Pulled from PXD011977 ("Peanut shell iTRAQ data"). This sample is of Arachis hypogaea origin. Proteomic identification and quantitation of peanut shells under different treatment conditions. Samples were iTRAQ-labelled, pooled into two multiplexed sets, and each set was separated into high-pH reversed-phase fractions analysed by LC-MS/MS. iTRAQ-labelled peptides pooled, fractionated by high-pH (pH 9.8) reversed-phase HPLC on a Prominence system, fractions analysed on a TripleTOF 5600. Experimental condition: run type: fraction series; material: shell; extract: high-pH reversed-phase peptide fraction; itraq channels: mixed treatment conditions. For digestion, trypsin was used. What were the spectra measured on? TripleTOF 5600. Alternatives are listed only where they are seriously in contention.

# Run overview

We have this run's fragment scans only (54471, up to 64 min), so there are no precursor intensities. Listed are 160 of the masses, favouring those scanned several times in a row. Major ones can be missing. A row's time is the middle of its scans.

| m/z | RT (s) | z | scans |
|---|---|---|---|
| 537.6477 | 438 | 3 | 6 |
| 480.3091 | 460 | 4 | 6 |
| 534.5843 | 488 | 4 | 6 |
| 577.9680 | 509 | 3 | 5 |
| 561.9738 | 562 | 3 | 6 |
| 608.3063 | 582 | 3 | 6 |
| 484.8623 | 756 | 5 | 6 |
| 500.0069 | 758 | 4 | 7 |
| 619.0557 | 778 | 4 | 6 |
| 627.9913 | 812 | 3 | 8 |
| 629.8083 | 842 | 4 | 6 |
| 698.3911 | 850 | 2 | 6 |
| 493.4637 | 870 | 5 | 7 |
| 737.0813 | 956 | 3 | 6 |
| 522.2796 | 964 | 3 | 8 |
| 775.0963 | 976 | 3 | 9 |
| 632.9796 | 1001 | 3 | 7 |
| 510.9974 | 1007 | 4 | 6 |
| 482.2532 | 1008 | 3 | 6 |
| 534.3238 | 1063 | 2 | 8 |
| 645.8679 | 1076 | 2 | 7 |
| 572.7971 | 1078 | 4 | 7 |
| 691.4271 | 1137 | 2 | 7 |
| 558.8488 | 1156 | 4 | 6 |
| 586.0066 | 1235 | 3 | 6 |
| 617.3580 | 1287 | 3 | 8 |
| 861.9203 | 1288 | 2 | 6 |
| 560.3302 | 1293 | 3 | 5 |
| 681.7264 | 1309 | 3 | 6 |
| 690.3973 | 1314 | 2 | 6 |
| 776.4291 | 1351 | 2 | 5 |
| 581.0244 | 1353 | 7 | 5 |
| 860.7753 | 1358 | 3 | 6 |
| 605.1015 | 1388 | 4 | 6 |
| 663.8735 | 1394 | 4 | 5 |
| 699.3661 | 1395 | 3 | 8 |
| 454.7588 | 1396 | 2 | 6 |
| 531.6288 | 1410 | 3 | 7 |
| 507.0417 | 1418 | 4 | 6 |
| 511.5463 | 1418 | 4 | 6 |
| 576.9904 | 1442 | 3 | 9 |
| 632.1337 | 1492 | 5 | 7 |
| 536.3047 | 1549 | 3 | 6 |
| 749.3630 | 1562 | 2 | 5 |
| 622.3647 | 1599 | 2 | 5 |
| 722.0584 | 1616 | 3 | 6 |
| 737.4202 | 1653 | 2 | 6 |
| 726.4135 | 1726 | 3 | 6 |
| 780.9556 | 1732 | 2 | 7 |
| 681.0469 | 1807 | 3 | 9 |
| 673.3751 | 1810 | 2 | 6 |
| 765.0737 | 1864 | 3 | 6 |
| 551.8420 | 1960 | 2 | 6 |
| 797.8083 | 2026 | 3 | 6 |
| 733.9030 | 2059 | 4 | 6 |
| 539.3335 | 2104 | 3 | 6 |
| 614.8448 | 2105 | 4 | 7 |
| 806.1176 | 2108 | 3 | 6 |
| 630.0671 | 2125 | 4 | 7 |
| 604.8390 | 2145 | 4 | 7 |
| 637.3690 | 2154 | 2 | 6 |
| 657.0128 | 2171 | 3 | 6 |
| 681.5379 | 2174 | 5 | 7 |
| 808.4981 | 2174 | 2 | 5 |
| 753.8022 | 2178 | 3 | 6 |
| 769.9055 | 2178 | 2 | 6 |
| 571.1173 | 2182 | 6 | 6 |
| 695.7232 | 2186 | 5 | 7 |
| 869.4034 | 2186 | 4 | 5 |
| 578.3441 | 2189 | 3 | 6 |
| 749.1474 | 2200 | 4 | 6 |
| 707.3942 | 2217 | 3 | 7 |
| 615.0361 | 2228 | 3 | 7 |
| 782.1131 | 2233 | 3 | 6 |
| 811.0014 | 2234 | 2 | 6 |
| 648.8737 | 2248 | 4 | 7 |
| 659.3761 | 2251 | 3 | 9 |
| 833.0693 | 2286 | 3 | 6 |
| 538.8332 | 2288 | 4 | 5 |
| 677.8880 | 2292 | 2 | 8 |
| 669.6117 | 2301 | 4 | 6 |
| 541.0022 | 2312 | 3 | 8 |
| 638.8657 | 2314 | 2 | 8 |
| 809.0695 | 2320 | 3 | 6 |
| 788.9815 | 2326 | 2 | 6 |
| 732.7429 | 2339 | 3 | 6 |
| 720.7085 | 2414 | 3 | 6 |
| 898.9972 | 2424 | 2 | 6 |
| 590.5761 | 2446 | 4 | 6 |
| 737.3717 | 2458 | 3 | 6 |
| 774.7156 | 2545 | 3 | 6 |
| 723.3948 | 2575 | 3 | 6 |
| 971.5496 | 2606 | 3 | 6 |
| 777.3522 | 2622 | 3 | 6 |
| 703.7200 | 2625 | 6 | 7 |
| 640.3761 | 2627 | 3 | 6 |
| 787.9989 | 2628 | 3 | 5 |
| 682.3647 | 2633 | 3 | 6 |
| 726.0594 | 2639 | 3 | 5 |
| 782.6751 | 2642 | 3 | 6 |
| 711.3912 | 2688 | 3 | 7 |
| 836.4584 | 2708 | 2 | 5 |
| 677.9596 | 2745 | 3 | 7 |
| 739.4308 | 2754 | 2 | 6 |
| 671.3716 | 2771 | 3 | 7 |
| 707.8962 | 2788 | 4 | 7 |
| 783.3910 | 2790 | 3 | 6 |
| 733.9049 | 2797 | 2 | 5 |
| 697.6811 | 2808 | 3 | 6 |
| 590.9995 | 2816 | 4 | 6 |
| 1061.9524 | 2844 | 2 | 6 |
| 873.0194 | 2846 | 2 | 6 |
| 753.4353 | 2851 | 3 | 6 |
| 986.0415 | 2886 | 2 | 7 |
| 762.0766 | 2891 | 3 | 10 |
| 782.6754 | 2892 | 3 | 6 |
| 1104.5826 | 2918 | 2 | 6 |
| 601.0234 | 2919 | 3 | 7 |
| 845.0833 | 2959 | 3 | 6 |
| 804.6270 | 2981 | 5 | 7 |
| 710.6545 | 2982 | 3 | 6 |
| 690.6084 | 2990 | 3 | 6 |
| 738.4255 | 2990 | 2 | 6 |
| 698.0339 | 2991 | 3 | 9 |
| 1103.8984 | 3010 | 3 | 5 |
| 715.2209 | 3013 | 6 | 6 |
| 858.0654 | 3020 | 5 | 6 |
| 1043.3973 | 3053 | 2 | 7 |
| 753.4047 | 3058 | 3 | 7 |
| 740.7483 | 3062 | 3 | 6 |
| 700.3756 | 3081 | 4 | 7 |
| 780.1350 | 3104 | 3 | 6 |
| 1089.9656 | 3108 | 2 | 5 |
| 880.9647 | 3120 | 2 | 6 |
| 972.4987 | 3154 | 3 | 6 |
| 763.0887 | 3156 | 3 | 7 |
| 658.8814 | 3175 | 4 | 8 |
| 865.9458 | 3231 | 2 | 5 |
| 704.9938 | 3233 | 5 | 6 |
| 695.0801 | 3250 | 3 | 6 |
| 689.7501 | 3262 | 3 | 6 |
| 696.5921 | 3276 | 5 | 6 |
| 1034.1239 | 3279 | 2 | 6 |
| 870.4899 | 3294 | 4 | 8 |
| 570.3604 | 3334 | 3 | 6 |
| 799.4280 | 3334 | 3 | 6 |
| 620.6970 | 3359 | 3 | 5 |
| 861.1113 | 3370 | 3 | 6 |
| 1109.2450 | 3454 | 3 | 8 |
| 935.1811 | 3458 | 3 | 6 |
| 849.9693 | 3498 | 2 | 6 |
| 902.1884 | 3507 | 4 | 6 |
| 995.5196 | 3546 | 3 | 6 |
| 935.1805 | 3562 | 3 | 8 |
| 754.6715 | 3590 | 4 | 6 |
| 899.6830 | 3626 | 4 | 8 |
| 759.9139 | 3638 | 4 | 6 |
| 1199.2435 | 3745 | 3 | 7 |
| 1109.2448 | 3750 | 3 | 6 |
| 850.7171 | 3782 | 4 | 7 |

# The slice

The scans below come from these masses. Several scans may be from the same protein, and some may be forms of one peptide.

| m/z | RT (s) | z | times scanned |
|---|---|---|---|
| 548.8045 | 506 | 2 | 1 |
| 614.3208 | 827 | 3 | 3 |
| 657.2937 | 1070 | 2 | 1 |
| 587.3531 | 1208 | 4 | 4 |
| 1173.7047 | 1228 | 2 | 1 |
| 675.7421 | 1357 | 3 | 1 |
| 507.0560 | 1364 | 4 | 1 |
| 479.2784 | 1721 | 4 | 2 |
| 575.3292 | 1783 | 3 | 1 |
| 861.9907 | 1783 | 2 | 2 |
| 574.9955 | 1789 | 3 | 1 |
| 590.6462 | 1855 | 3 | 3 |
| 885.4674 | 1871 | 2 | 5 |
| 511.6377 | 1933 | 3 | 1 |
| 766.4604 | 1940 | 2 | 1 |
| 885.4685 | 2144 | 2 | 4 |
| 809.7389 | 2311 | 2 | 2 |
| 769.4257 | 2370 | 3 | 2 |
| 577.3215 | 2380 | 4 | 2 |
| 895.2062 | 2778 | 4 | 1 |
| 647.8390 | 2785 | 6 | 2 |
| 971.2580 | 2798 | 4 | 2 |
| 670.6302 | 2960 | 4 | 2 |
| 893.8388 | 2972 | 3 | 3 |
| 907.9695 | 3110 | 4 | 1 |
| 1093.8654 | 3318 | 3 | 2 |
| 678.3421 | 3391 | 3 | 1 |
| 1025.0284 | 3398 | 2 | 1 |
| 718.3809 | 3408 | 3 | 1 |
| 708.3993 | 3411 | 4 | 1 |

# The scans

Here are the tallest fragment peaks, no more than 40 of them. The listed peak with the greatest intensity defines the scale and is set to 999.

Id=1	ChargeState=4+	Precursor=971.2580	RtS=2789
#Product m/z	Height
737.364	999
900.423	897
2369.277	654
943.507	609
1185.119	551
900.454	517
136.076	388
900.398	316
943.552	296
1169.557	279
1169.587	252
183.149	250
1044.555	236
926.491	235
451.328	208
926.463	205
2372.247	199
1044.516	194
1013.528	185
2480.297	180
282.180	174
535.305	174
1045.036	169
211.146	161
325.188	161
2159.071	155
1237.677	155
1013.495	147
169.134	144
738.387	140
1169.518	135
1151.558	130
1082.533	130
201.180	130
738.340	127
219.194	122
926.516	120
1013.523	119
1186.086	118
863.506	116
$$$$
Fragment assignments: y8 at 943.507; y19 2+ at 1044.516; y20 +A at 2159.071; y22 2+ +PL at 1185.119; b2 +(+304.21)-TE at 535.305; b4 +SD at 737.364; b5 +Y at 900.423; b6 +L at 1013.523; y8-NH3 at 926.491; y23-NH3 at 2480.297; b7-H2O at 1082.533; b8-H2O at 1169.557; internal-PL-CO at 183.149; internal-PL at 211.146; internal-PLA at 282.180; internal-VQP at 325.188; imm. Y at 136.076
Rank 1: (+304.21)-TESDYLSSVVQPLAPVQGGEFSTLEPPSFSRPR - highly likely, 90%
Protein: SHSP domain-containing protein (Ahy_B07g088599, A0A444YEY7)

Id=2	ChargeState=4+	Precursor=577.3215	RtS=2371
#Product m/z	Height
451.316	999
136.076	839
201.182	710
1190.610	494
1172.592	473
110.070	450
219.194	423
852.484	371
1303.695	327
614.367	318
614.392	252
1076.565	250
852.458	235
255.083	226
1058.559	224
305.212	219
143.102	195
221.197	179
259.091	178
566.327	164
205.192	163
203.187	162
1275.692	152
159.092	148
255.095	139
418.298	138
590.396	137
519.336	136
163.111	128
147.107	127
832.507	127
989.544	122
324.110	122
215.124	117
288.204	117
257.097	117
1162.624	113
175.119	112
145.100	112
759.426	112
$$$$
Fragment assignments: y1 +K(+304.21) at 451.316; y2 +Y at 614.392; b1 +(+304.21)-L at 418.298; b2 +T at 519.336; b5 +AFD at 852.484; b6 +H at 989.544; b7 +S at 1076.565; b8 +N at 1190.610; b9 +L at 1303.695; b7-H2O at 1058.559; b8-H2O at 1172.592; a8 at 1162.624; a9 at 1275.692; imm. H at 110.070; imm. Y at 136.076; cleaved tag at 305.212
Rank 1: (+304.21)-LTAFDHSNLLFEYK(+304.21) - almost certain, 99%
Protein: Purple acid phosphatase (Ahy_A03g011025, A0A445DPC3)

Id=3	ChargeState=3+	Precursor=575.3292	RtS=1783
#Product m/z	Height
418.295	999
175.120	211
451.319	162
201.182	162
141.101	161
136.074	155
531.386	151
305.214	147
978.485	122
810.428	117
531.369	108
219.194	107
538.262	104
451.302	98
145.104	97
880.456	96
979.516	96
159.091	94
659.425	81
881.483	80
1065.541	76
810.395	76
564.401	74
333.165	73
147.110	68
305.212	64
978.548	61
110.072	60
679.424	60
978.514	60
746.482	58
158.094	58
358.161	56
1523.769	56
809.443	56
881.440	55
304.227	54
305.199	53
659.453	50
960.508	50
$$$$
Fragment assignments: y1 +R at 175.120; y4 +TFD at 538.262; y8 at 880.456; b1 +(+304.21)-L at 418.295; b2 +I at 531.386; b4 +QS at 746.482; y1-NH3 at 158.094; cleaved tag at 305.214
Rank 1: (+304.21)-LIQSPAGTLTFDR with an M+1 precursor - almost certain, 99%
Protein: a variant or close relative of Purple acid phosphatase (Ahy_A03g011025, A0A445DPC3)

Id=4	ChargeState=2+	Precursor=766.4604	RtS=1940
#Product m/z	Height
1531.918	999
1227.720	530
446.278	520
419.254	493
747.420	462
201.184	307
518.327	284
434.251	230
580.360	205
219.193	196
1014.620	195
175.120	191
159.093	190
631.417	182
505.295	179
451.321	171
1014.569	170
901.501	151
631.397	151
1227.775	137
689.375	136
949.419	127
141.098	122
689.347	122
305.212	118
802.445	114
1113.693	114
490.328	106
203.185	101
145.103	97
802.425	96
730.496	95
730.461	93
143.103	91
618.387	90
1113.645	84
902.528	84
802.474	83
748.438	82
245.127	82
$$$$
Fragment assignments: y1 +R at 175.120; y4 +ALS at 446.278; y7 +GAD at 689.347; y8 +I at 802.445; y9 +V at 901.501; y11 +VL at 1113.645; b1 +(+304.21)-N at 419.254; b2 +V at 518.327; b3 +L at 631.417; y2-NH3 at 245.127; a2 at 490.328; precursor at 1531.918; cleaved tag at 305.212
Rank 1: (+304.21)-NVLVIGADALSR - almost certain, 99%
Protein: beta-ketoacyl-[acyl-carrier-protein] synthase III (KASIII-1, D8KXZ1)

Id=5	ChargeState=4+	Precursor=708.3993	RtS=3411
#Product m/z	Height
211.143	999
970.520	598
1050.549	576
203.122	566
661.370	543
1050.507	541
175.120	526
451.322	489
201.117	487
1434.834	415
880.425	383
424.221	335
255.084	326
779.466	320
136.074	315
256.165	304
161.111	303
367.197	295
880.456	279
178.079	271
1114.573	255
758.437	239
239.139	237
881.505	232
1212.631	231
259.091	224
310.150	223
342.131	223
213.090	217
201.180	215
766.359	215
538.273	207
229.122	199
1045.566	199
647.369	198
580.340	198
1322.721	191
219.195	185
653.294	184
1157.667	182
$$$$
Fragment assignments: y1 +R at 175.120; y6 at 758.437; y8 +PD at 970.520; b6 at 1045.566; b8 2+ +LY at 661.370; b9 +I at 1434.834; b12 2+ +VLD at 881.505; internal-PDE at 342.131; imm. Y at 136.074
Rank 1: (+304.21)-MQIRPDLYIVLDVPDEILIDR - highly likely, 90%
Protein: adenylate kinase (Ahy_B03g066258, A0A445A3I9)

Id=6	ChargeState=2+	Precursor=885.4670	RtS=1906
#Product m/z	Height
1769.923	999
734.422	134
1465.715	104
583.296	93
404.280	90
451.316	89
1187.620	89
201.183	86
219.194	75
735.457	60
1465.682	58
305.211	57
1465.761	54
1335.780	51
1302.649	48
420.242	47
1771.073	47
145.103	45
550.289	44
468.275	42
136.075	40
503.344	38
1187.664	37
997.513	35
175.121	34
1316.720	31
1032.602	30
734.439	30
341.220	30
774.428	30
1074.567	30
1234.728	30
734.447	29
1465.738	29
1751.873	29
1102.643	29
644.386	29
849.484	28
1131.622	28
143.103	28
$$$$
Fragment assignments: y1 +R at 175.121; y11 at 1187.620; y12 +D at 1302.649; b1 +(+304.21)-Y at 468.275; b2 +D at 583.296; b6 at 997.513; precursor at 1769.923; imm. Y at 136.075; cleaved tag at 305.211
Rank 1: (+304.21)-YDLSVDEAVELGR - highly likely, 90%
Protein: Proteasome subunit beta (Ahy_B10g102121, A0A444X199)

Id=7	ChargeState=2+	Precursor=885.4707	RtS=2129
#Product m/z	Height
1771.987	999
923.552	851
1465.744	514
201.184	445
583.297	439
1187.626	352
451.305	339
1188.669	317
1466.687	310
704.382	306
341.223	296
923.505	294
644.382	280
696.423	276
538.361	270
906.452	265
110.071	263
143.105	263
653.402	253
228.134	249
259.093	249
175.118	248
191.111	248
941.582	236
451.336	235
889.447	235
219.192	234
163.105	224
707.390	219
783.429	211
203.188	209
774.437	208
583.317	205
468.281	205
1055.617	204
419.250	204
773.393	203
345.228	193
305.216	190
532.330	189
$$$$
Same precursor as scan 6, but 4 min later. The peaks in common include that scan's b1, b2, y1 and y11.
Fragment assignments: y1 +R at 175.118; y3 +LG at 345.228; y6 +AVE at 644.382; y11 at 1187.626; b1 +(+304.21)-Y at 468.281; b2 +D at 583.297; b4 +LS at 783.429; cleaved tag at 305.216
Rank 1: (+304.21)-YDLSVDEAVELGR - almost certain, 99%
Protein: Proteasome subunit beta (Ahy_B10g102121, A0A444X199)

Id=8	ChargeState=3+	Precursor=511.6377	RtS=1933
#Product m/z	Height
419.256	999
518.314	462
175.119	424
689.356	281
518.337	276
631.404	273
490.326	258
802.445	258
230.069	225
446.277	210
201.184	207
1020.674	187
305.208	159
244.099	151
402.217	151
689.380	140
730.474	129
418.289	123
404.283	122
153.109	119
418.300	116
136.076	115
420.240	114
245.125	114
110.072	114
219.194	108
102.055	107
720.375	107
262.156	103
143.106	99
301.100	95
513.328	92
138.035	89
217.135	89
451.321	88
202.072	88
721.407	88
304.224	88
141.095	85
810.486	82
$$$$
Fragment assignments: y1 +R at 175.119; y2 +S at 262.156; y4 +AL at 446.277; y7 +GAD at 689.356; y8 +I at 802.445; b1 +(+304.21)-N at 419.256; b3 +VL at 631.404; b4 +V at 730.474; y2-NH3 at 245.125; a2 at 490.326
Rank 1: (+304.21)-NVLVIGADALSR with an M+1 precursor - highly likely, 90%
Protein: beta-ketoacyl-[acyl-carrier-protein] synthase III (KASIII-1, D8KXZ1)

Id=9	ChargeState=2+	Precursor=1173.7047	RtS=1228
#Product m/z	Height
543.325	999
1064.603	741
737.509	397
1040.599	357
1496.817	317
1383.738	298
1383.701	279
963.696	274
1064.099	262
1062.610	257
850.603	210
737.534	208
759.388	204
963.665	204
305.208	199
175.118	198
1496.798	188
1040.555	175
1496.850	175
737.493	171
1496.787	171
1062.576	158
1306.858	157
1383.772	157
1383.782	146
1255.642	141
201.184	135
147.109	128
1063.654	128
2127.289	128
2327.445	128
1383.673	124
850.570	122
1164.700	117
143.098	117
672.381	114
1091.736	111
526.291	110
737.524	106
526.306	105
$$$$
Fragment assignments: y1 +R at 175.118; y5 at 543.325; y7 +SE at 759.388; y10 +PLA at 1040.555; y12 +TN at 1255.642; y14 +GA at 1383.738; y15 +I at 1496.798; b1 +(+304.21)-K(+304.21) at 737.509; b2 +L at 850.603; b3 +I at 963.696; b5 +GA at 1091.736; y5-NH3 at 526.306; precursor-H2O 2+ at 1164.700; cleaved tag at 305.208
Rank 1: (+304.21)-K(+304.21)LIGATNPLASEPGTIR - almost certain, 99%
Protein: Nucleoside diphosphate kinase (Ahy_A09g045992, Q45W80)

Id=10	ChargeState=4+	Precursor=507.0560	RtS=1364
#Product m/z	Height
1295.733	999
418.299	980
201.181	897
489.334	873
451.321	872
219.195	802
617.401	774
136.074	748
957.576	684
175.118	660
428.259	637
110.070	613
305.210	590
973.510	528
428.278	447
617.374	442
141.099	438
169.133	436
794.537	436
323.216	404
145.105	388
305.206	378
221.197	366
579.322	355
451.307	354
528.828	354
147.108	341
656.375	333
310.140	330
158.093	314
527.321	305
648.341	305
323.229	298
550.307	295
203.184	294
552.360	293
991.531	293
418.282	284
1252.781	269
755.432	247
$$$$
Fragment assignments: y1 +R at 175.118; y4 +PGV at 428.259; y5 +V at 527.321; y6 +E at 656.375; y7 +V at 755.432; b2 +(+304.21)-GK(+304.21) at 794.537; b3 +Y at 957.576; b4 2+ +V at 528.828; y1-NH3 at 158.093; b6-H2O at 1252.781; imm. Y at 136.074; cleaved tag at 305.210
Rank 1: (+304.21)-GK(+304.21)YVITVEVPGVR - highly likely, 90%
Protein: SHSP domain-containing protein (Ahy_B07g088599, A0A444YEY7)

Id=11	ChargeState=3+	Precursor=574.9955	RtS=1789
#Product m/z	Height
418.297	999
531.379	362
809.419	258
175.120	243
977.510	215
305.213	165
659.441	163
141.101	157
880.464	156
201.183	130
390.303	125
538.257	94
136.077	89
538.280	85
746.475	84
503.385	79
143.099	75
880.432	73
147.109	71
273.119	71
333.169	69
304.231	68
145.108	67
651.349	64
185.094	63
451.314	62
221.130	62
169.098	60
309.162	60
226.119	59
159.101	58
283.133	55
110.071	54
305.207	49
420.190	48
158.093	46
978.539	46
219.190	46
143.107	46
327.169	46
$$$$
Fragment assignments: y1 +R at 175.120; y5 at 651.349; y7 +GT at 809.419; y8 +A at 880.464; y9 +P at 977.510; b1 +(+304.21)-L at 418.297; b2 +I at 531.379; b3 +Q at 659.441; b4 +S at 746.475; y1-NH3 at 158.093; y2-NH3 at 273.119; y3-NH3 at 420.190; a1 at 390.303; a2 at 503.385; internal-PA at 169.098; internal-SP at 185.094; internal-PAG at 226.119; internal-PAGT at 327.169; cleaved tag at 305.213
Rank 1: (+304.21)-LIQSPAGTLTFDR - almost certain, 99%
Protein: a variant or close relative of Purple acid phosphatase (Ahy_A03g011025, A0A445DPC3)

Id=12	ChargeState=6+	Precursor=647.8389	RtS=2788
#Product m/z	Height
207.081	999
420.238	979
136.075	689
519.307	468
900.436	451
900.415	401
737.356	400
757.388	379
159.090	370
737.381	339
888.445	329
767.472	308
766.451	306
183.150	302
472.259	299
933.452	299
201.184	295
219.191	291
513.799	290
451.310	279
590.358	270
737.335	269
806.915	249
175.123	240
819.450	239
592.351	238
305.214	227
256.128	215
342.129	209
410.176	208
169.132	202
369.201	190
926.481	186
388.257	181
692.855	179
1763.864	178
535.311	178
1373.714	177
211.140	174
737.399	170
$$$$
The same neutral mass as scan 1, in a different charge state and at about the same time. The peaks in common include scan 1's b2, b4 and b5.
Fragment assignments: y8 2+ at 472.259; y12 at 1373.714; y16 at 1763.864; b2 +(+304.21)-TE at 535.311; b4 +SD at 737.356; b5 +Y at 900.415; y8-NH3 at 926.481; imm. Y at 136.075; cleaved tag at 305.214
Rank 1: (+304.21)-TESDYLSSVVQPLAPVQGGEFSTLEPPSFSRPR - about even, 60% / anything else - about even, 40%
Protein: SHSP domain-containing protein (Ahy_B07g088599, A0A444YEY7), if the peptide is right

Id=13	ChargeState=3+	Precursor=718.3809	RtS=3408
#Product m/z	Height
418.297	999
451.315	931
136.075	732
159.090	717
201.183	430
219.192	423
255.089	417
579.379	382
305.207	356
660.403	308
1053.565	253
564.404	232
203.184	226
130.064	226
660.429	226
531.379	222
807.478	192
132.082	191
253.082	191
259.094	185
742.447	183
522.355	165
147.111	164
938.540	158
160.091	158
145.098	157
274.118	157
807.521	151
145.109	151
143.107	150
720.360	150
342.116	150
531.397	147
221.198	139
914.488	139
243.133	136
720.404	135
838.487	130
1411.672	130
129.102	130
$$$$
Fragment assignments: y1 +K(+304.21) at 451.315; y2 +A at 522.355; y3 +G at 579.379; y4 +Y at 742.447; y6 +GD at 914.488; b1 +(+304.21)-I at 418.297; b2 +L at 531.379; b3 +E at 660.429; b4 +F at 807.478; b5 +M at 938.540; b6 +D at 1053.565; b9 +WGD at 1411.672; internal-LE at 243.133; imm. Y at 136.075; imm. W at 159.090
Rank 1: (+304.21)-ILEFMDWGDYGAK(+304.21) - almost certain, 99%
Protein: adenylate kinase (Ahy_B03g066258, A0A445A3I9)

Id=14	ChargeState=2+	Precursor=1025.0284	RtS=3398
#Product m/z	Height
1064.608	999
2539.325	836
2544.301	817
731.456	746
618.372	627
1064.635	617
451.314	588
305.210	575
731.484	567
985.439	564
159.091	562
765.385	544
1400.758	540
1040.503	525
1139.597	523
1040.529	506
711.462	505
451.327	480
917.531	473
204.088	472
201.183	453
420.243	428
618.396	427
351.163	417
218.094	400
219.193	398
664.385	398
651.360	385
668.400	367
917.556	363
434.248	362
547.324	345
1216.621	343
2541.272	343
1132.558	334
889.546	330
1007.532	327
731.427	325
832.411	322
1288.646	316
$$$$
Fragment assignments: y9 at 985.439; b1 +(+304.21)-E at 434.248; b3 +IA at 618.372; b4 +L at 731.456; b5 +W at 917.531; b6 +F at 1064.608; imm. W at 159.091; cleaved tag at 305.210
Rank 1: (+304.21)-EIALWFPEGPANWQS - about even, 60% / anything else - about even, 40%
Protein: Nucleoside diphosphate kinase (Ahy_A09g045992, Q45W80), if the peptide is right

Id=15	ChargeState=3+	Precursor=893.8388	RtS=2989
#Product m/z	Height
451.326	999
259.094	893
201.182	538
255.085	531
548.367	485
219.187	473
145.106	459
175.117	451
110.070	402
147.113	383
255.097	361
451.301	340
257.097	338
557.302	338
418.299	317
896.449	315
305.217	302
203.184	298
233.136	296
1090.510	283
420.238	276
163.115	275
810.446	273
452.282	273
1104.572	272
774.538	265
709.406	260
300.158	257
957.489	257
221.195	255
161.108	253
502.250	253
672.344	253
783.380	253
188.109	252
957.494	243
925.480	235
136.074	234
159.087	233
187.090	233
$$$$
Fragment assignments: y1 +K(+304.21) at 451.326; y2 +P at 548.367; y4 +II at 774.538; b1 +(+304.21)-D at 420.238; b2 +H at 557.302; b6 at 957.494; b7 +F at 1104.572; b5-H2O at 810.446; imm. H at 110.070
Rank 1: (+304.21)-DHISAEFQDGFLQIIIPK(+304.21) - highly likely, 90%
Protein: SHSP domain-containing protein (Ahy_B07g088599, A0A444YEY7)

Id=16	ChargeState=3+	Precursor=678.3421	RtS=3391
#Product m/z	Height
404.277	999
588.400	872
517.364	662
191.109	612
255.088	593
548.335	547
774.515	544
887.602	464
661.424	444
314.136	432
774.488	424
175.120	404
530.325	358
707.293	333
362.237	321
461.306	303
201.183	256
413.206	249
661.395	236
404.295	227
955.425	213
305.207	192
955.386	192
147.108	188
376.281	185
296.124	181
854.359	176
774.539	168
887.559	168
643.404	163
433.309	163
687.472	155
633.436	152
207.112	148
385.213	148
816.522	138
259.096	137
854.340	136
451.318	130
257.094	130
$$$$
Fragment assignments: y7 at 707.293; y8 +F at 854.359; y9 +T at 955.386; b2 +(+304.21)-IV at 517.364; b3 +A at 588.400; b4 +V at 687.472; b5 +E at 816.522
Rank 1: (+304.21)-IVAVEFDTFSNSDIGD - more likely than not, 75% / anything else - less likely, 25%
Protein: Legume lectin domain-containing protein (Ahy_B09g099011, A0A444XSR3), if the peptide is right

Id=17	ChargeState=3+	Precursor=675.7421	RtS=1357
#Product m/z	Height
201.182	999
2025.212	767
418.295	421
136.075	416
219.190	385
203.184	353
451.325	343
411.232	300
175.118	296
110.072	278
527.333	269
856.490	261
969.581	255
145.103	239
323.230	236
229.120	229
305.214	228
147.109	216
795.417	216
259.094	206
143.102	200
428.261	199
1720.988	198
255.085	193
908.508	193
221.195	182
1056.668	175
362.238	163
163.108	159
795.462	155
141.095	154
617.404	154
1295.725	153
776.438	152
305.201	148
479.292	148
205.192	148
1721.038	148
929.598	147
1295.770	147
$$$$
The same neutral mass as scan 10, at another charge and at about the same time. The peaks in common include scan 10's y1, y4 and y5.
Fragment assignments: y1 +R at 175.118; y4 +PGV at 428.261; y5 +V at 527.333; y8 +TVE at 856.490; y9 +I at 969.581; b1 +(+304.21)-G at 362.238; b4 +K(+304.21)YV at 1056.668; y4-NH3 at 411.232; a3 at 929.598; imm. Y at 136.075; cleaved tag at 305.214
Rank 1: (+304.21)-GK(+304.21)YVITVEVPGVR - highly likely, 90%
Protein: SHSP domain-containing protein (Ahy_B07g088599, A0A444YEY7)

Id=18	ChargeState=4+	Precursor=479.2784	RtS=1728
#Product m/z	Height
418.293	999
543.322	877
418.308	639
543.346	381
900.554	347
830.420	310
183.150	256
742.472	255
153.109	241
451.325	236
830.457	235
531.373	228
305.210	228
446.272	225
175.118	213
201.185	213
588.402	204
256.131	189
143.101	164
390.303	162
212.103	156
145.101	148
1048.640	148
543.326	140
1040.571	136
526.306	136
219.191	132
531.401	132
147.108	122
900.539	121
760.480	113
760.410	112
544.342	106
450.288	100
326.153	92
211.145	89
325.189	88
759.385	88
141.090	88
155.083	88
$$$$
Relative to scan 9, the neutral mass is about 432.31 Da lighter. Shared peaks include that scan's y1, y5, y7 and y10. Moved by the same mass: scan 9's b2 to 418.293 (b1 here), b3 to 531.373 (b2 here).
Fragment assignments: y1 +R at 175.118; y4 +GTI at 446.272; y5 +P at 543.326; y7 +SE at 759.385; y8 +A at 830.420; y10 +PL at 1040.571; b1 +(+304.21)-L at 418.293; b2 +I at 531.373; b3 +G at 588.402; b5 +AT at 760.480; y5-NH3 at 526.306; b5-H2O at 742.472; a1 at 390.303; cleaved tag at 305.210
Rank 1: (+304.21)-LIGATNPLASEPGTIR - almost certain, 99%
Protein: Nucleoside diphosphate kinase (Ahy_A09g045992, Q45W80)

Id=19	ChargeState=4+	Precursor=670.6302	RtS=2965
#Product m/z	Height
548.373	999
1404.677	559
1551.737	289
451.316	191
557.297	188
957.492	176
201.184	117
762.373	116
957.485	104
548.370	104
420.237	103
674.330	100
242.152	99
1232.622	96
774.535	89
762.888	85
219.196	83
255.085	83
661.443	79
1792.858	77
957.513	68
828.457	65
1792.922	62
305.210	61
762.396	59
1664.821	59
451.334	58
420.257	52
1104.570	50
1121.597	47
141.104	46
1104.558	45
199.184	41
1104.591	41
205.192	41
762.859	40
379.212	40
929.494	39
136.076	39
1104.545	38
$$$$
The same neutral mass as scan 15, at another charge and at about the same time. Recurring here: that scan's b1, b2, b6, b7, y1, y2 and y4.
Fragment assignments: y1 +K(+304.21) at 451.316; y2 +P at 548.370; y3 +I at 661.443; y4 +I at 774.535; b1 +(+304.21)-D at 420.237; b2 +H at 557.297; b4 2+ +IS at 379.212; b5 +A at 828.457; b6 +E at 957.492; b7 +F at 1104.558; b8 +Q at 1232.622; b9 2+ +D at 674.330; b10 +G at 1404.677; b11 +F at 1551.737; b12 +L at 1664.821; b13 +Q at 1792.858; a6 at 929.494; internal-LQ at 242.152; cleaved tag at 305.210
Rank 1: (+304.21)-DHISAEFQDGFLQIIIPK(+304.21) - almost certain, 99%
Protein: SHSP domain-containing protein (Ahy_B07g088599, A0A444YEY7)

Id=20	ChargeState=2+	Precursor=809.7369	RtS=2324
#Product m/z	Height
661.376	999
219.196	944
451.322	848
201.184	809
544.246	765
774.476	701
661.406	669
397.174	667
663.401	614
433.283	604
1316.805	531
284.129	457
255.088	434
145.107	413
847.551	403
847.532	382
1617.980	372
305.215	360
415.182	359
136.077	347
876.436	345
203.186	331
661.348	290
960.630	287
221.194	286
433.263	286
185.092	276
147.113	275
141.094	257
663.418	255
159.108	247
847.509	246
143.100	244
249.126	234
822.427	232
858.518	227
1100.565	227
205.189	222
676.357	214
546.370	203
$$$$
Fragment assignments: no ion series assigned
Rank 1: unassigned

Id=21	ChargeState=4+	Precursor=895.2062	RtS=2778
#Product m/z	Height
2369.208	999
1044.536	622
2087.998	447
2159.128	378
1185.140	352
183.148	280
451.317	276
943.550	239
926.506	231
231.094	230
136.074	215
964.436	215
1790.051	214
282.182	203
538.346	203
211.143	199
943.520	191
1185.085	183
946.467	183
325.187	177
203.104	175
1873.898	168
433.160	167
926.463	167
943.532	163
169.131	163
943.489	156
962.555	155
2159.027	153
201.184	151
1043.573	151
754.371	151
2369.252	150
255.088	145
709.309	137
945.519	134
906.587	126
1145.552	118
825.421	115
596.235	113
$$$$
Against scan 1, the neutral mass is about 304.21 Da lighter. The peaks in common include scan 1's y8, y19 2+ and y22 2+. Moved by the same mass: scan 1's b2 to 231.094, b4 to 433.160, b6 to 709.309.
Fragment assignments: y8 at 943.520; y14 2+ at 825.421; y17 2+ +QGG at 946.467; y19 2+ +PV at 1044.536; y20 +A at 2159.128; y22 +PL at 2369.208; y22 2+ at 1185.140; b2 +TE at 231.094; b4 +SD at 433.160; b5 +Y at 596.235; b6 +L at 709.309; y8-NH3 at 926.506; y17-H2O at 1873.898; b9-H2O at 964.436; a2 at 203.104; internal-PLA at 282.182; internal-VQP at 325.187; imm. Y at 136.074
Rank 1: TESDYLSSVVQPLAPVQGGEFSTLEPPSFSRPR - highly likely, 90%
Protein: SHSP domain-containing protein (Ahy_B07g088599, A0A444YEY7)

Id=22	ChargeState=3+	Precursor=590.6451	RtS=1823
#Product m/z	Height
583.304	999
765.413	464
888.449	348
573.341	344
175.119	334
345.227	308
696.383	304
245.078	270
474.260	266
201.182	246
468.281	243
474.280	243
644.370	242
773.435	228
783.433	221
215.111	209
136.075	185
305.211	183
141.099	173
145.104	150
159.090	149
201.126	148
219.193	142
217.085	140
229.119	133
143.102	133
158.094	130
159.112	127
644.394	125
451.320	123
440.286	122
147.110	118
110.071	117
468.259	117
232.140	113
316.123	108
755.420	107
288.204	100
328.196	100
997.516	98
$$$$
The same neutral mass as scan 6, in a different charge state. Recurring here: that scan's b1, b2, b6 and y1.
Fragment assignments: y1 +R at 175.119; y2 +G at 232.140; y3 +L at 345.227; y4 +E at 474.260; y5 +V at 573.341; y6 +A at 644.370; y8 +DE at 888.449; b1 +(+304.21)-Y at 468.281; b2 +D at 583.304; b3 +L at 696.383; b4 +S at 783.433; b6 +VD at 997.516; y1-NH3 at 158.094; y2-NH3 at 215.111; y3-NH3 at 328.196; b4-H2O at 765.413; a1 at 440.286; internal-DL at 229.119; internal-DE at 245.078; imm. Y at 136.075; cleaved tag at 305.211
Rank 1: (+304.21)-YDLSVDEAVELGR - almost certain, 99%
Protein: Proteasome subunit beta (Ahy_B10g102121, A0A444X199)

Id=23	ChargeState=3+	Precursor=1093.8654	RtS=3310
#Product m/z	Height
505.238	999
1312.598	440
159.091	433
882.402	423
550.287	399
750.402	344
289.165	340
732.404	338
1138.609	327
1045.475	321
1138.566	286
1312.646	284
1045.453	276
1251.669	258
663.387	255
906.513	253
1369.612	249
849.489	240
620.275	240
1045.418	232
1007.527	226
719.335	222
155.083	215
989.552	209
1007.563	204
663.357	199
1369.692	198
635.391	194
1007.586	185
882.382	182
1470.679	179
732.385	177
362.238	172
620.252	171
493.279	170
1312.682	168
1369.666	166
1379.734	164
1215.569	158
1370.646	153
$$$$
Fragment assignments: y3 +GGR at 289.165; y5 +SE at 505.238; y6 +D at 620.275; y7 +V at 719.335; y8 +Y at 882.402; y9 +Y at 1045.453; y11 +GL at 1215.569; y12 +P at 1312.598; y13 +G at 1369.612; y14 +T at 1470.679; b1 +(+304.21)-G at 362.238; b2 +M at 493.279; b3 +G at 550.287; b4 +L at 663.387; b5 +S at 750.402; b6 +V at 849.489; b7 +G at 906.513; b8 +T at 1007.563; b9 +M at 1138.609; b10 +I at 1251.669; b12 +AG at 1379.734; b5-H2O at 732.404; b8-H2O at 989.552; a4 at 635.391; internal-GP at 155.083; imm. W at 159.091
Rank 1: (+304.21)-GMGLSVGTMIAGWDETGPGLYYVDSEGGR - almost certain, 99%
Protein: Proteasome subunit beta (Ahy_B10g102121, A0A444X199)

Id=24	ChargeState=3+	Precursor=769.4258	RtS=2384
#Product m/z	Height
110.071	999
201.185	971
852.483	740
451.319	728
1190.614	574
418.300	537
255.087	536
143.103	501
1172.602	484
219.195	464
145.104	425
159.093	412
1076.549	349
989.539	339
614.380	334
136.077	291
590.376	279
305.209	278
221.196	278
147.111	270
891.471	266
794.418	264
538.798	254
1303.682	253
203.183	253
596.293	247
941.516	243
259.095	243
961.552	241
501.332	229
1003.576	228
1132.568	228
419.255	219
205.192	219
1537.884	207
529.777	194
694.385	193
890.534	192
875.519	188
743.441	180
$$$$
Same neutral mass as scan 2, at another charge and at about the same time. The peaks in common include scan 2's b1, b5, b6, b7, b8, b9, y1 and y2.
Fragment assignments: y1 +K(+304.21) at 451.319; y2 +Y at 614.380; y5 +LFE at 1003.576; b1 +(+304.21)-L at 418.300; b3 +TA at 590.376; b5 +FD at 852.483; b6 +H at 989.539; b7 +S at 1076.549; b7 2+ at 538.798; b8 +N at 1190.614; b9 +L at 1303.682; b2-H2O at 501.332; b7-H2O 2+ at 529.777; b8-H2O at 1172.602; imm. H at 110.071; imm. Y at 136.077
Rank 1: (+304.21)-LTAFDHSNLLFEYK(+304.21) - almost certain, 99%
Protein: Purple acid phosphatase (Ahy_A03g011025, A0A445DPC3)

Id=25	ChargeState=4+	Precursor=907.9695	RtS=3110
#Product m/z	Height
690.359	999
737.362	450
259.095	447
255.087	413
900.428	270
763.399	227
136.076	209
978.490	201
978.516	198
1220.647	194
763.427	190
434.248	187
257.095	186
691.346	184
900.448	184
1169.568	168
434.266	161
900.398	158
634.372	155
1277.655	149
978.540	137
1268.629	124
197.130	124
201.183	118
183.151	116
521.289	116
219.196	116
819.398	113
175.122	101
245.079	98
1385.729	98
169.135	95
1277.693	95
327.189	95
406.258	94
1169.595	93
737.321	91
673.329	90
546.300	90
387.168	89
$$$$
Against scan 1, the neutral mass is about 253.15 Da lighter. The peaks in common include scan 1's b4 and b5. Moved by the same mass: scan 1's y8 to 690.359 (y6 here).
Fragment assignments: y1 +R at 175.122; y6 at 690.359; y7 +E at 819.398; b1 +(+304.21)-T at 406.258; b4 +ESD at 737.362; b5 +Y at 900.428; b10 at 1385.729; y6-NH3 at 673.329; b8-H2O at 1169.568; b9-H2O at 1268.629; imm. Y at 136.076
Rank 1: (+304.21)-TESDYLSSVVQPLAPVQGGEFSTLEPPSFSR - about even, 60% / anything else - about even, 40%
Protein: SHSP domain-containing protein (Ahy_B07g088599, A0A444YEY7), if the peptide is right

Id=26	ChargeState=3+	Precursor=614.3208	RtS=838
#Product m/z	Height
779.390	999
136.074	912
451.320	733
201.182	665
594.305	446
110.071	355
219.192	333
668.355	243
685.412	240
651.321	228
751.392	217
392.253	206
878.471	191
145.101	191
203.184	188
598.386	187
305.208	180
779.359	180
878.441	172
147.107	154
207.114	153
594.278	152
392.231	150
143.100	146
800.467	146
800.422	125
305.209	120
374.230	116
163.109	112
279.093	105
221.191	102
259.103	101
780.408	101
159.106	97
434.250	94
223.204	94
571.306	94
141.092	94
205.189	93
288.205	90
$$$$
Fragment assignments: y1 +K(+304.21) at 451.320; y2 +F at 598.386; y3 +S at 685.412; b1 +(+304.21)-S at 392.253; b3 +SD at 594.305; b4 +G at 651.321; b5 +Q at 779.390; b6 +V at 878.441; a5 at 751.392; imm. Y at 136.074
Rank 1: (+304.21)-SSDGQVYDSFK(+304.21) - almost certain, 99%
Protein: Purple acid phosphatase (Ahy_A03g011025, A0A445DPC3)

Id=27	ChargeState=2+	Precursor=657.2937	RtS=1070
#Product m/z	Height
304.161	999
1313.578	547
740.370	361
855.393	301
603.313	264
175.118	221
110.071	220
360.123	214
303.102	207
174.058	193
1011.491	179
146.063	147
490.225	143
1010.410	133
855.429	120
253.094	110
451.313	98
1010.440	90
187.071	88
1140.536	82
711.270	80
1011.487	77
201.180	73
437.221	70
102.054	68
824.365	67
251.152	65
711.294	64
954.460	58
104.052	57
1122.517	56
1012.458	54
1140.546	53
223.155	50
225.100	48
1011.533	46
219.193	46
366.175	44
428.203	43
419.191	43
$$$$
Fragment assignments: y1 +R at 175.118; y2 +E at 304.161; y3 +D at 419.191; y4 +A at 490.225; y5 +L at 603.313; y6 +H at 740.370; y7 +D at 855.393; y7 2+ at 428.203; y8 +V at 954.460; y9 +G at 1011.487; y10 +E at 1140.536; b1 +(+42.01)-M at 174.058; b2 +E at 303.102; b3 +G at 360.123; b6 +VDH at 711.270; b7 +L at 824.365; b9 +AD at 1010.410; y10-H2O at 1122.517; a1 at 146.063; precursor at 1313.578; internal-EG at 187.071; internal-HL-CO at 223.155; internal-DH-CO at 225.100; internal-HL at 251.152; internal-DH at 253.094; internal-DHL at 366.175; imm. E at 102.054; imm. M at 104.052; imm. H at 110.071
Rank 1: (+42.01)-MEGVDHLADER - almost certain, 99%
Protein: Acyl-coenzyme A oxidase (Ahy_Scaffold1g107098, A0A444WUN4)

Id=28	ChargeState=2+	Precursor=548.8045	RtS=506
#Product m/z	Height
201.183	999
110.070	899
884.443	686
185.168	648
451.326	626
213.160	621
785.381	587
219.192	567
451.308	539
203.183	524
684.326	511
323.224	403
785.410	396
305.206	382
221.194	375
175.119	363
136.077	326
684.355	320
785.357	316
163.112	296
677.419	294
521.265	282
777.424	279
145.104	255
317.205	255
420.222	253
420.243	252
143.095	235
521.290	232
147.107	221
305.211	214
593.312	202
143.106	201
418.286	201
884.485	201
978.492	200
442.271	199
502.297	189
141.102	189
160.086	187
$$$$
Fragment assignments: no ion series assigned
Rank 1: no peptide assigned

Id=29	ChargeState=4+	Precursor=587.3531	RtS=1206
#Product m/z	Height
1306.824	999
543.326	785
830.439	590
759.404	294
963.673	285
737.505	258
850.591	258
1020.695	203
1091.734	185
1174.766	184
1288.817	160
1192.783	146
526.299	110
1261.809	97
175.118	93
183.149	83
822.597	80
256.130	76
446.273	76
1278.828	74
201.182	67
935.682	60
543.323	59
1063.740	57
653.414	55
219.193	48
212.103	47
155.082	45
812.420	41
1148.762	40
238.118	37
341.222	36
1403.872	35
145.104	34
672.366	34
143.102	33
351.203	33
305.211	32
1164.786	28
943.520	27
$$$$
Same neutral mass as scan 9, at another charge and at about the same time. The peaks in common include scan 9's b1, b2, b5, y1, y5 and y7.
Fragment assignments: y1 +R at 175.118; y4 +GTI at 446.273; y5 +P at 543.326; y6 +E at 672.366; y7 +S at 759.404; y8 +A at 830.439; y9 +L at 943.520; b1 +(+304.21)-K(+304.21) at 737.505; b2 +L at 850.591; b3 +I at 963.673; b4 +G at 1020.695; b5 +A at 1091.734; b6 +T at 1192.783; b7 +N at 1306.824; b8 +P at 1403.872; y5-NH3 at 526.299; y8-H2O at 812.420; b6-H2O at 1174.766; b7-H2O at 1288.817; a2 at 822.597; a3 at 935.682; a5 at 1063.740; a6 at 1164.786; a7 at 1278.828; internal-PG at 155.082; internal-NP at 212.103; internal-PGT-H2O at 238.118; internal-PGT at 256.130; cleaved tag at 305.211
Rank 1: (+304.21)-K(+304.21)LIGATNPLASEPGTIR - almost certain, 99%
Protein: Nucleoside diphosphate kinase (Ahy_A09g045992, Q45W80)

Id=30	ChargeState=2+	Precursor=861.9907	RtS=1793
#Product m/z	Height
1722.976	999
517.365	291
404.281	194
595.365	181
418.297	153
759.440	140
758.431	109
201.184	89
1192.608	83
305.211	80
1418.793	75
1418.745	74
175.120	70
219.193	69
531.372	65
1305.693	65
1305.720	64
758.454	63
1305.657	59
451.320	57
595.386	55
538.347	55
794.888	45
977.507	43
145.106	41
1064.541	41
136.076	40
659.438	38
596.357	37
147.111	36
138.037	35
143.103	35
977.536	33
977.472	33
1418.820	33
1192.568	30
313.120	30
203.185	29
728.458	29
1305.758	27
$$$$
Same neutral mass as scan 11, in a different charge state and at about the same time. Shared peaks include scan 11's b1, b2, b3, y1 and y9.
Fragment assignments: y1 +R at 175.120; y9 at 977.507; y10 +S at 1064.541; y11 +Q at 1192.608; y12 +I at 1305.693; b1 +(+304.21)-L at 418.297; b2 +I at 531.372; b3 +Q at 659.438; b4-H2O at 728.458; precursor at 1722.976; cleaved tag at 305.211
Rank 1: (+304.21)-LIQSPAGTLTFDR - highly likely, 90%
Protein: a variant or close relative of Purple acid phosphatase (Ahy_A03g011025, A0A445DPC3)

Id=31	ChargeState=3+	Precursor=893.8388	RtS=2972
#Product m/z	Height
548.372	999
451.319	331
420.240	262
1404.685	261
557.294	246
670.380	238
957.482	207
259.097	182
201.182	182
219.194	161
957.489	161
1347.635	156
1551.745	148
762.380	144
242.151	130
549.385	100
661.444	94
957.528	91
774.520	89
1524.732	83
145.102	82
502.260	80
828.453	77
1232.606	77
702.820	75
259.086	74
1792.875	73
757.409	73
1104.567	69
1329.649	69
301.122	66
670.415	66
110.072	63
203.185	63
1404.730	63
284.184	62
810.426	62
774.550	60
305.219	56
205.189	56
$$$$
Same precursor as scan 15 and at about the same time. Recurring here: scan 15's b1, b2, b6, b7, y1, y2 and y4.
Fragment assignments: y1 +K(+304.21) at 451.319; y2 +P at 548.372; y3 +I at 661.444; y4 +I at 774.550; b1 +(+304.21)-D at 420.240; b2 +H at 557.294; b3 +I at 670.380; b4 +S at 757.409; b5 +A at 828.453; b6 +E at 957.489; b7 +F at 1104.567; b8 +Q at 1232.606; b9 +D at 1347.635; b10 +G at 1404.685; b11 +F at 1551.745; b13 +LQ at 1792.875; b5-H2O at 810.426; b9-H2O at 1329.649; internal-LQ at 242.151; imm. H at 110.072
Rank 1: (+304.21)-DHISAEFQDGFLQIIIPK(+304.21) - almost certain, 99%
Protein: SHSP domain-containing protein (Ahy_B07g088599, A0A444YEY7)

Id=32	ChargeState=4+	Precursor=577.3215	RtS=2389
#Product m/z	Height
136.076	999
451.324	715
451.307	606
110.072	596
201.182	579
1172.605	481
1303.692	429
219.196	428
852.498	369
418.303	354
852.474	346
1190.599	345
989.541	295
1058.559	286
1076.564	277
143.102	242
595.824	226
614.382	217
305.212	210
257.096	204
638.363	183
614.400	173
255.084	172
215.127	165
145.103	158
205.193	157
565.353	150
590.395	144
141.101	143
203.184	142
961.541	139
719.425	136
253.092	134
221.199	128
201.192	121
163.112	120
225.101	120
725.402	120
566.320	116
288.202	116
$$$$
Same precursor as scan 2 and at about the same time. The peaks in common include that scan's b1, b5, b6, b7, b8, b9, y1 and y2.
Fragment assignments: y1 +K(+304.21) at 451.324; y2 +Y at 614.382; b1 +(+304.21)-L at 418.303; b5 at 852.474; b6 +H at 989.541; b7 +S at 1076.564; b8 +N at 1190.599; b9 +L at 1303.692; y3-H2O at 725.402; b4-H2O at 719.425; b7-H2O at 1058.559; b8-H2O at 1172.605; a6 at 961.541; internal-DH at 253.092; imm. H at 110.072; imm. Y at 136.076; cleaved tag at 305.212
Rank 1: (+304.21)-LTAFDHSNLLFEYK(+304.21) - almost certain, 99%
Protein: Purple acid phosphatase (Ahy_A03g011025, A0A445DPC3)

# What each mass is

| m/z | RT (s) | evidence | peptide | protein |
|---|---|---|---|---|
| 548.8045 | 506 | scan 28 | no label | - |
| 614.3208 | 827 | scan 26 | (+304.21)-SSDGQVYDSFK(+304.21) | Purple acid phosphatase (A0A445DPC3) |
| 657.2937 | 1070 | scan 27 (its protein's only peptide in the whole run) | (+42.01)-MEGVDHLADER | Acyl-coenzyme A oxidase (A0A444WUN4) (rests on one peptide) |
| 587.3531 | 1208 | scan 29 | (+304.21)-K(+304.21)LIGATNPLASEPGTIR | Nucleoside diphosphate kinase (Q45W80) |
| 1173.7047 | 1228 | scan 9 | (+304.21)-K(+304.21)LIGATNPLASEPGTIR | Nucleoside diphosphate kinase (Q45W80) |
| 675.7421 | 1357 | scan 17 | (+304.21)-GK(+304.21)YVITVEVPGVR | SHSP domain-containing protein (A0A444YEY7) |
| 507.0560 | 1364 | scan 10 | (+304.21)-GK(+304.21)YVITVEVPGVR | SHSP domain-containing protein (A0A444YEY7) |
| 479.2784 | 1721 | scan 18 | (+304.21)-LIGATNPLASEPGTIR | Nucleoside diphosphate kinase (Q45W80) |
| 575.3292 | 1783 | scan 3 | (+304.21)-LIQSPAGTLTFDR with an M+1 precursor | a variant or close relative of Purple acid phosphatase (A0A445DPC3) |
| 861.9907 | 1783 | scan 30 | (+304.21)-LIQSPAGTLTFDR | a variant or close relative of Purple acid phosphatase (A0A445DPC3) |
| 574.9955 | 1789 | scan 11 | (+304.21)-LIQSPAGTLTFDR | a variant or close relative of Purple acid phosphatase (A0A445DPC3) |
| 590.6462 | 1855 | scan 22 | (+304.21)-YDLSVDEAVELGR | Proteasome subunit beta (A0A444X199) |
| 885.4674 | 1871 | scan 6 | (+304.21)-YDLSVDEAVELGR | Proteasome subunit beta (A0A444X199) |
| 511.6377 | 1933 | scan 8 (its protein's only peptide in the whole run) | (+304.21)-NVLVIGADALSR with an M+1 precursor | KASIII-1 (rests on one peptide) |
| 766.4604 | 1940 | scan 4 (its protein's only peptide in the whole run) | (+304.21)-NVLVIGADALSR | KASIII-1 (rests on one peptide) |
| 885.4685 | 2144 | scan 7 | (+304.21)-YDLSVDEAVELGR | Proteasome subunit beta (A0A444X199) |
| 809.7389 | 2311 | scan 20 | no label | - |
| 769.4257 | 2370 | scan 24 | (+304.21)-LTAFDHSNLLFEYK(+304.21) | Purple acid phosphatase (A0A445DPC3) |
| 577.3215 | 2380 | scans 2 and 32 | (+304.21)-LTAFDHSNLLFEYK(+304.21) | Purple acid phosphatase (A0A445DPC3) |
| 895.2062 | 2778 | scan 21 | TESDYLSSVVQPLAPVQGGEFSTLEPPSFSRPR | SHSP domain-containing protein (A0A444YEY7) |
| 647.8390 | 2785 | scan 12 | (+304.21)-TESDYLSSVVQPLAPVQGGEFSTLEPPSFSRPR (uncertain) | SHSP domain-containing protein (A0A444YEY7), if the peptide is right |
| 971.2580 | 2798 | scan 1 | (+304.21)-TESDYLSSVVQPLAPVQGGEFSTLEPPSFSRPR | SHSP domain-containing protein (A0A444YEY7) |
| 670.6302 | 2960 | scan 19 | (+304.21)-DHISAEFQDGFLQIIIPK(+304.21) | SHSP domain-containing protein (A0A444YEY7) |
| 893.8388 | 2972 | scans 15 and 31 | (+304.21)-DHISAEFQDGFLQIIIPK(+304.21) | SHSP domain-containing protein (A0A444YEY7) |
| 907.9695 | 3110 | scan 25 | (+304.21)-TESDYLSSVVQPLAPVQGGEFSTLEPPSFSR (uncertain) | SHSP domain-containing protein (A0A444YEY7), if the peptide is right |
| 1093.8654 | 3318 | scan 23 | (+304.21)-GMGLSVGTMIAGWDETGPGLYYVDSEGGR | Proteasome subunit beta (A0A444X199) |
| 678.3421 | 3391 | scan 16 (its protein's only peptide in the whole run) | (+304.21)-IVAVEFDTFSNSDIGD (uncertain) | Legume lectin domain-containing protein (A0A444XSR3), if the peptide is right (rests on one peptide) |
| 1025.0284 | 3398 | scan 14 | (+304.21)-EIALWFPEGPANWQS (uncertain) | Nucleoside diphosphate kinase (Q45W80), if the peptide is right |
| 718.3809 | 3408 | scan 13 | (+304.21)-ILEFMDWGDYGAK(+304.21) | adenylate kinase (A0A445A3I9) |
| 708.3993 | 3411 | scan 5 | (+304.21)-MQIRPDLYIVLDVPDEILIDR | adenylate kinase (A0A445A3I9) |

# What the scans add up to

- Scans 1, 10, 15, 17, 19, 21 and 31: 3 peptides of SHSP domain-containing protein (Ahy_B07g088599, A0A444YEY7). These scans cover residues 117-149, 178-190 and 250-267 of its 268 residues. Scans 12 and 25 may belong here too.
- Scans 2, 3, 11, 24, 26, 30 and 32: 3 peptides of Purple acid phosphatase (Ahy_A03g011025, A0A445DPC3) or of its close relatives.
- Scans 5 and 13: 2 peptides of adenylate kinase (Ahy_B03g066258, A0A445A3I9). These scans cover residues 178-198 and 435-447 of its 615 residues.
- Scans 6, 7, 22 and 23: 2 peptides of Proteasome subunit beta (Ahy_B10g102121, A0A444X199). These scans cover residues 147-175 and 200-212 of its 272 residues.
- Scans 9, 18 and 29: 2 peptides of Nucleoside diphosphate kinase (Ahy_A09g045992, Q45W80). These scans cover residues 87-103 of its 149 residues. Scan 14 may belong here too.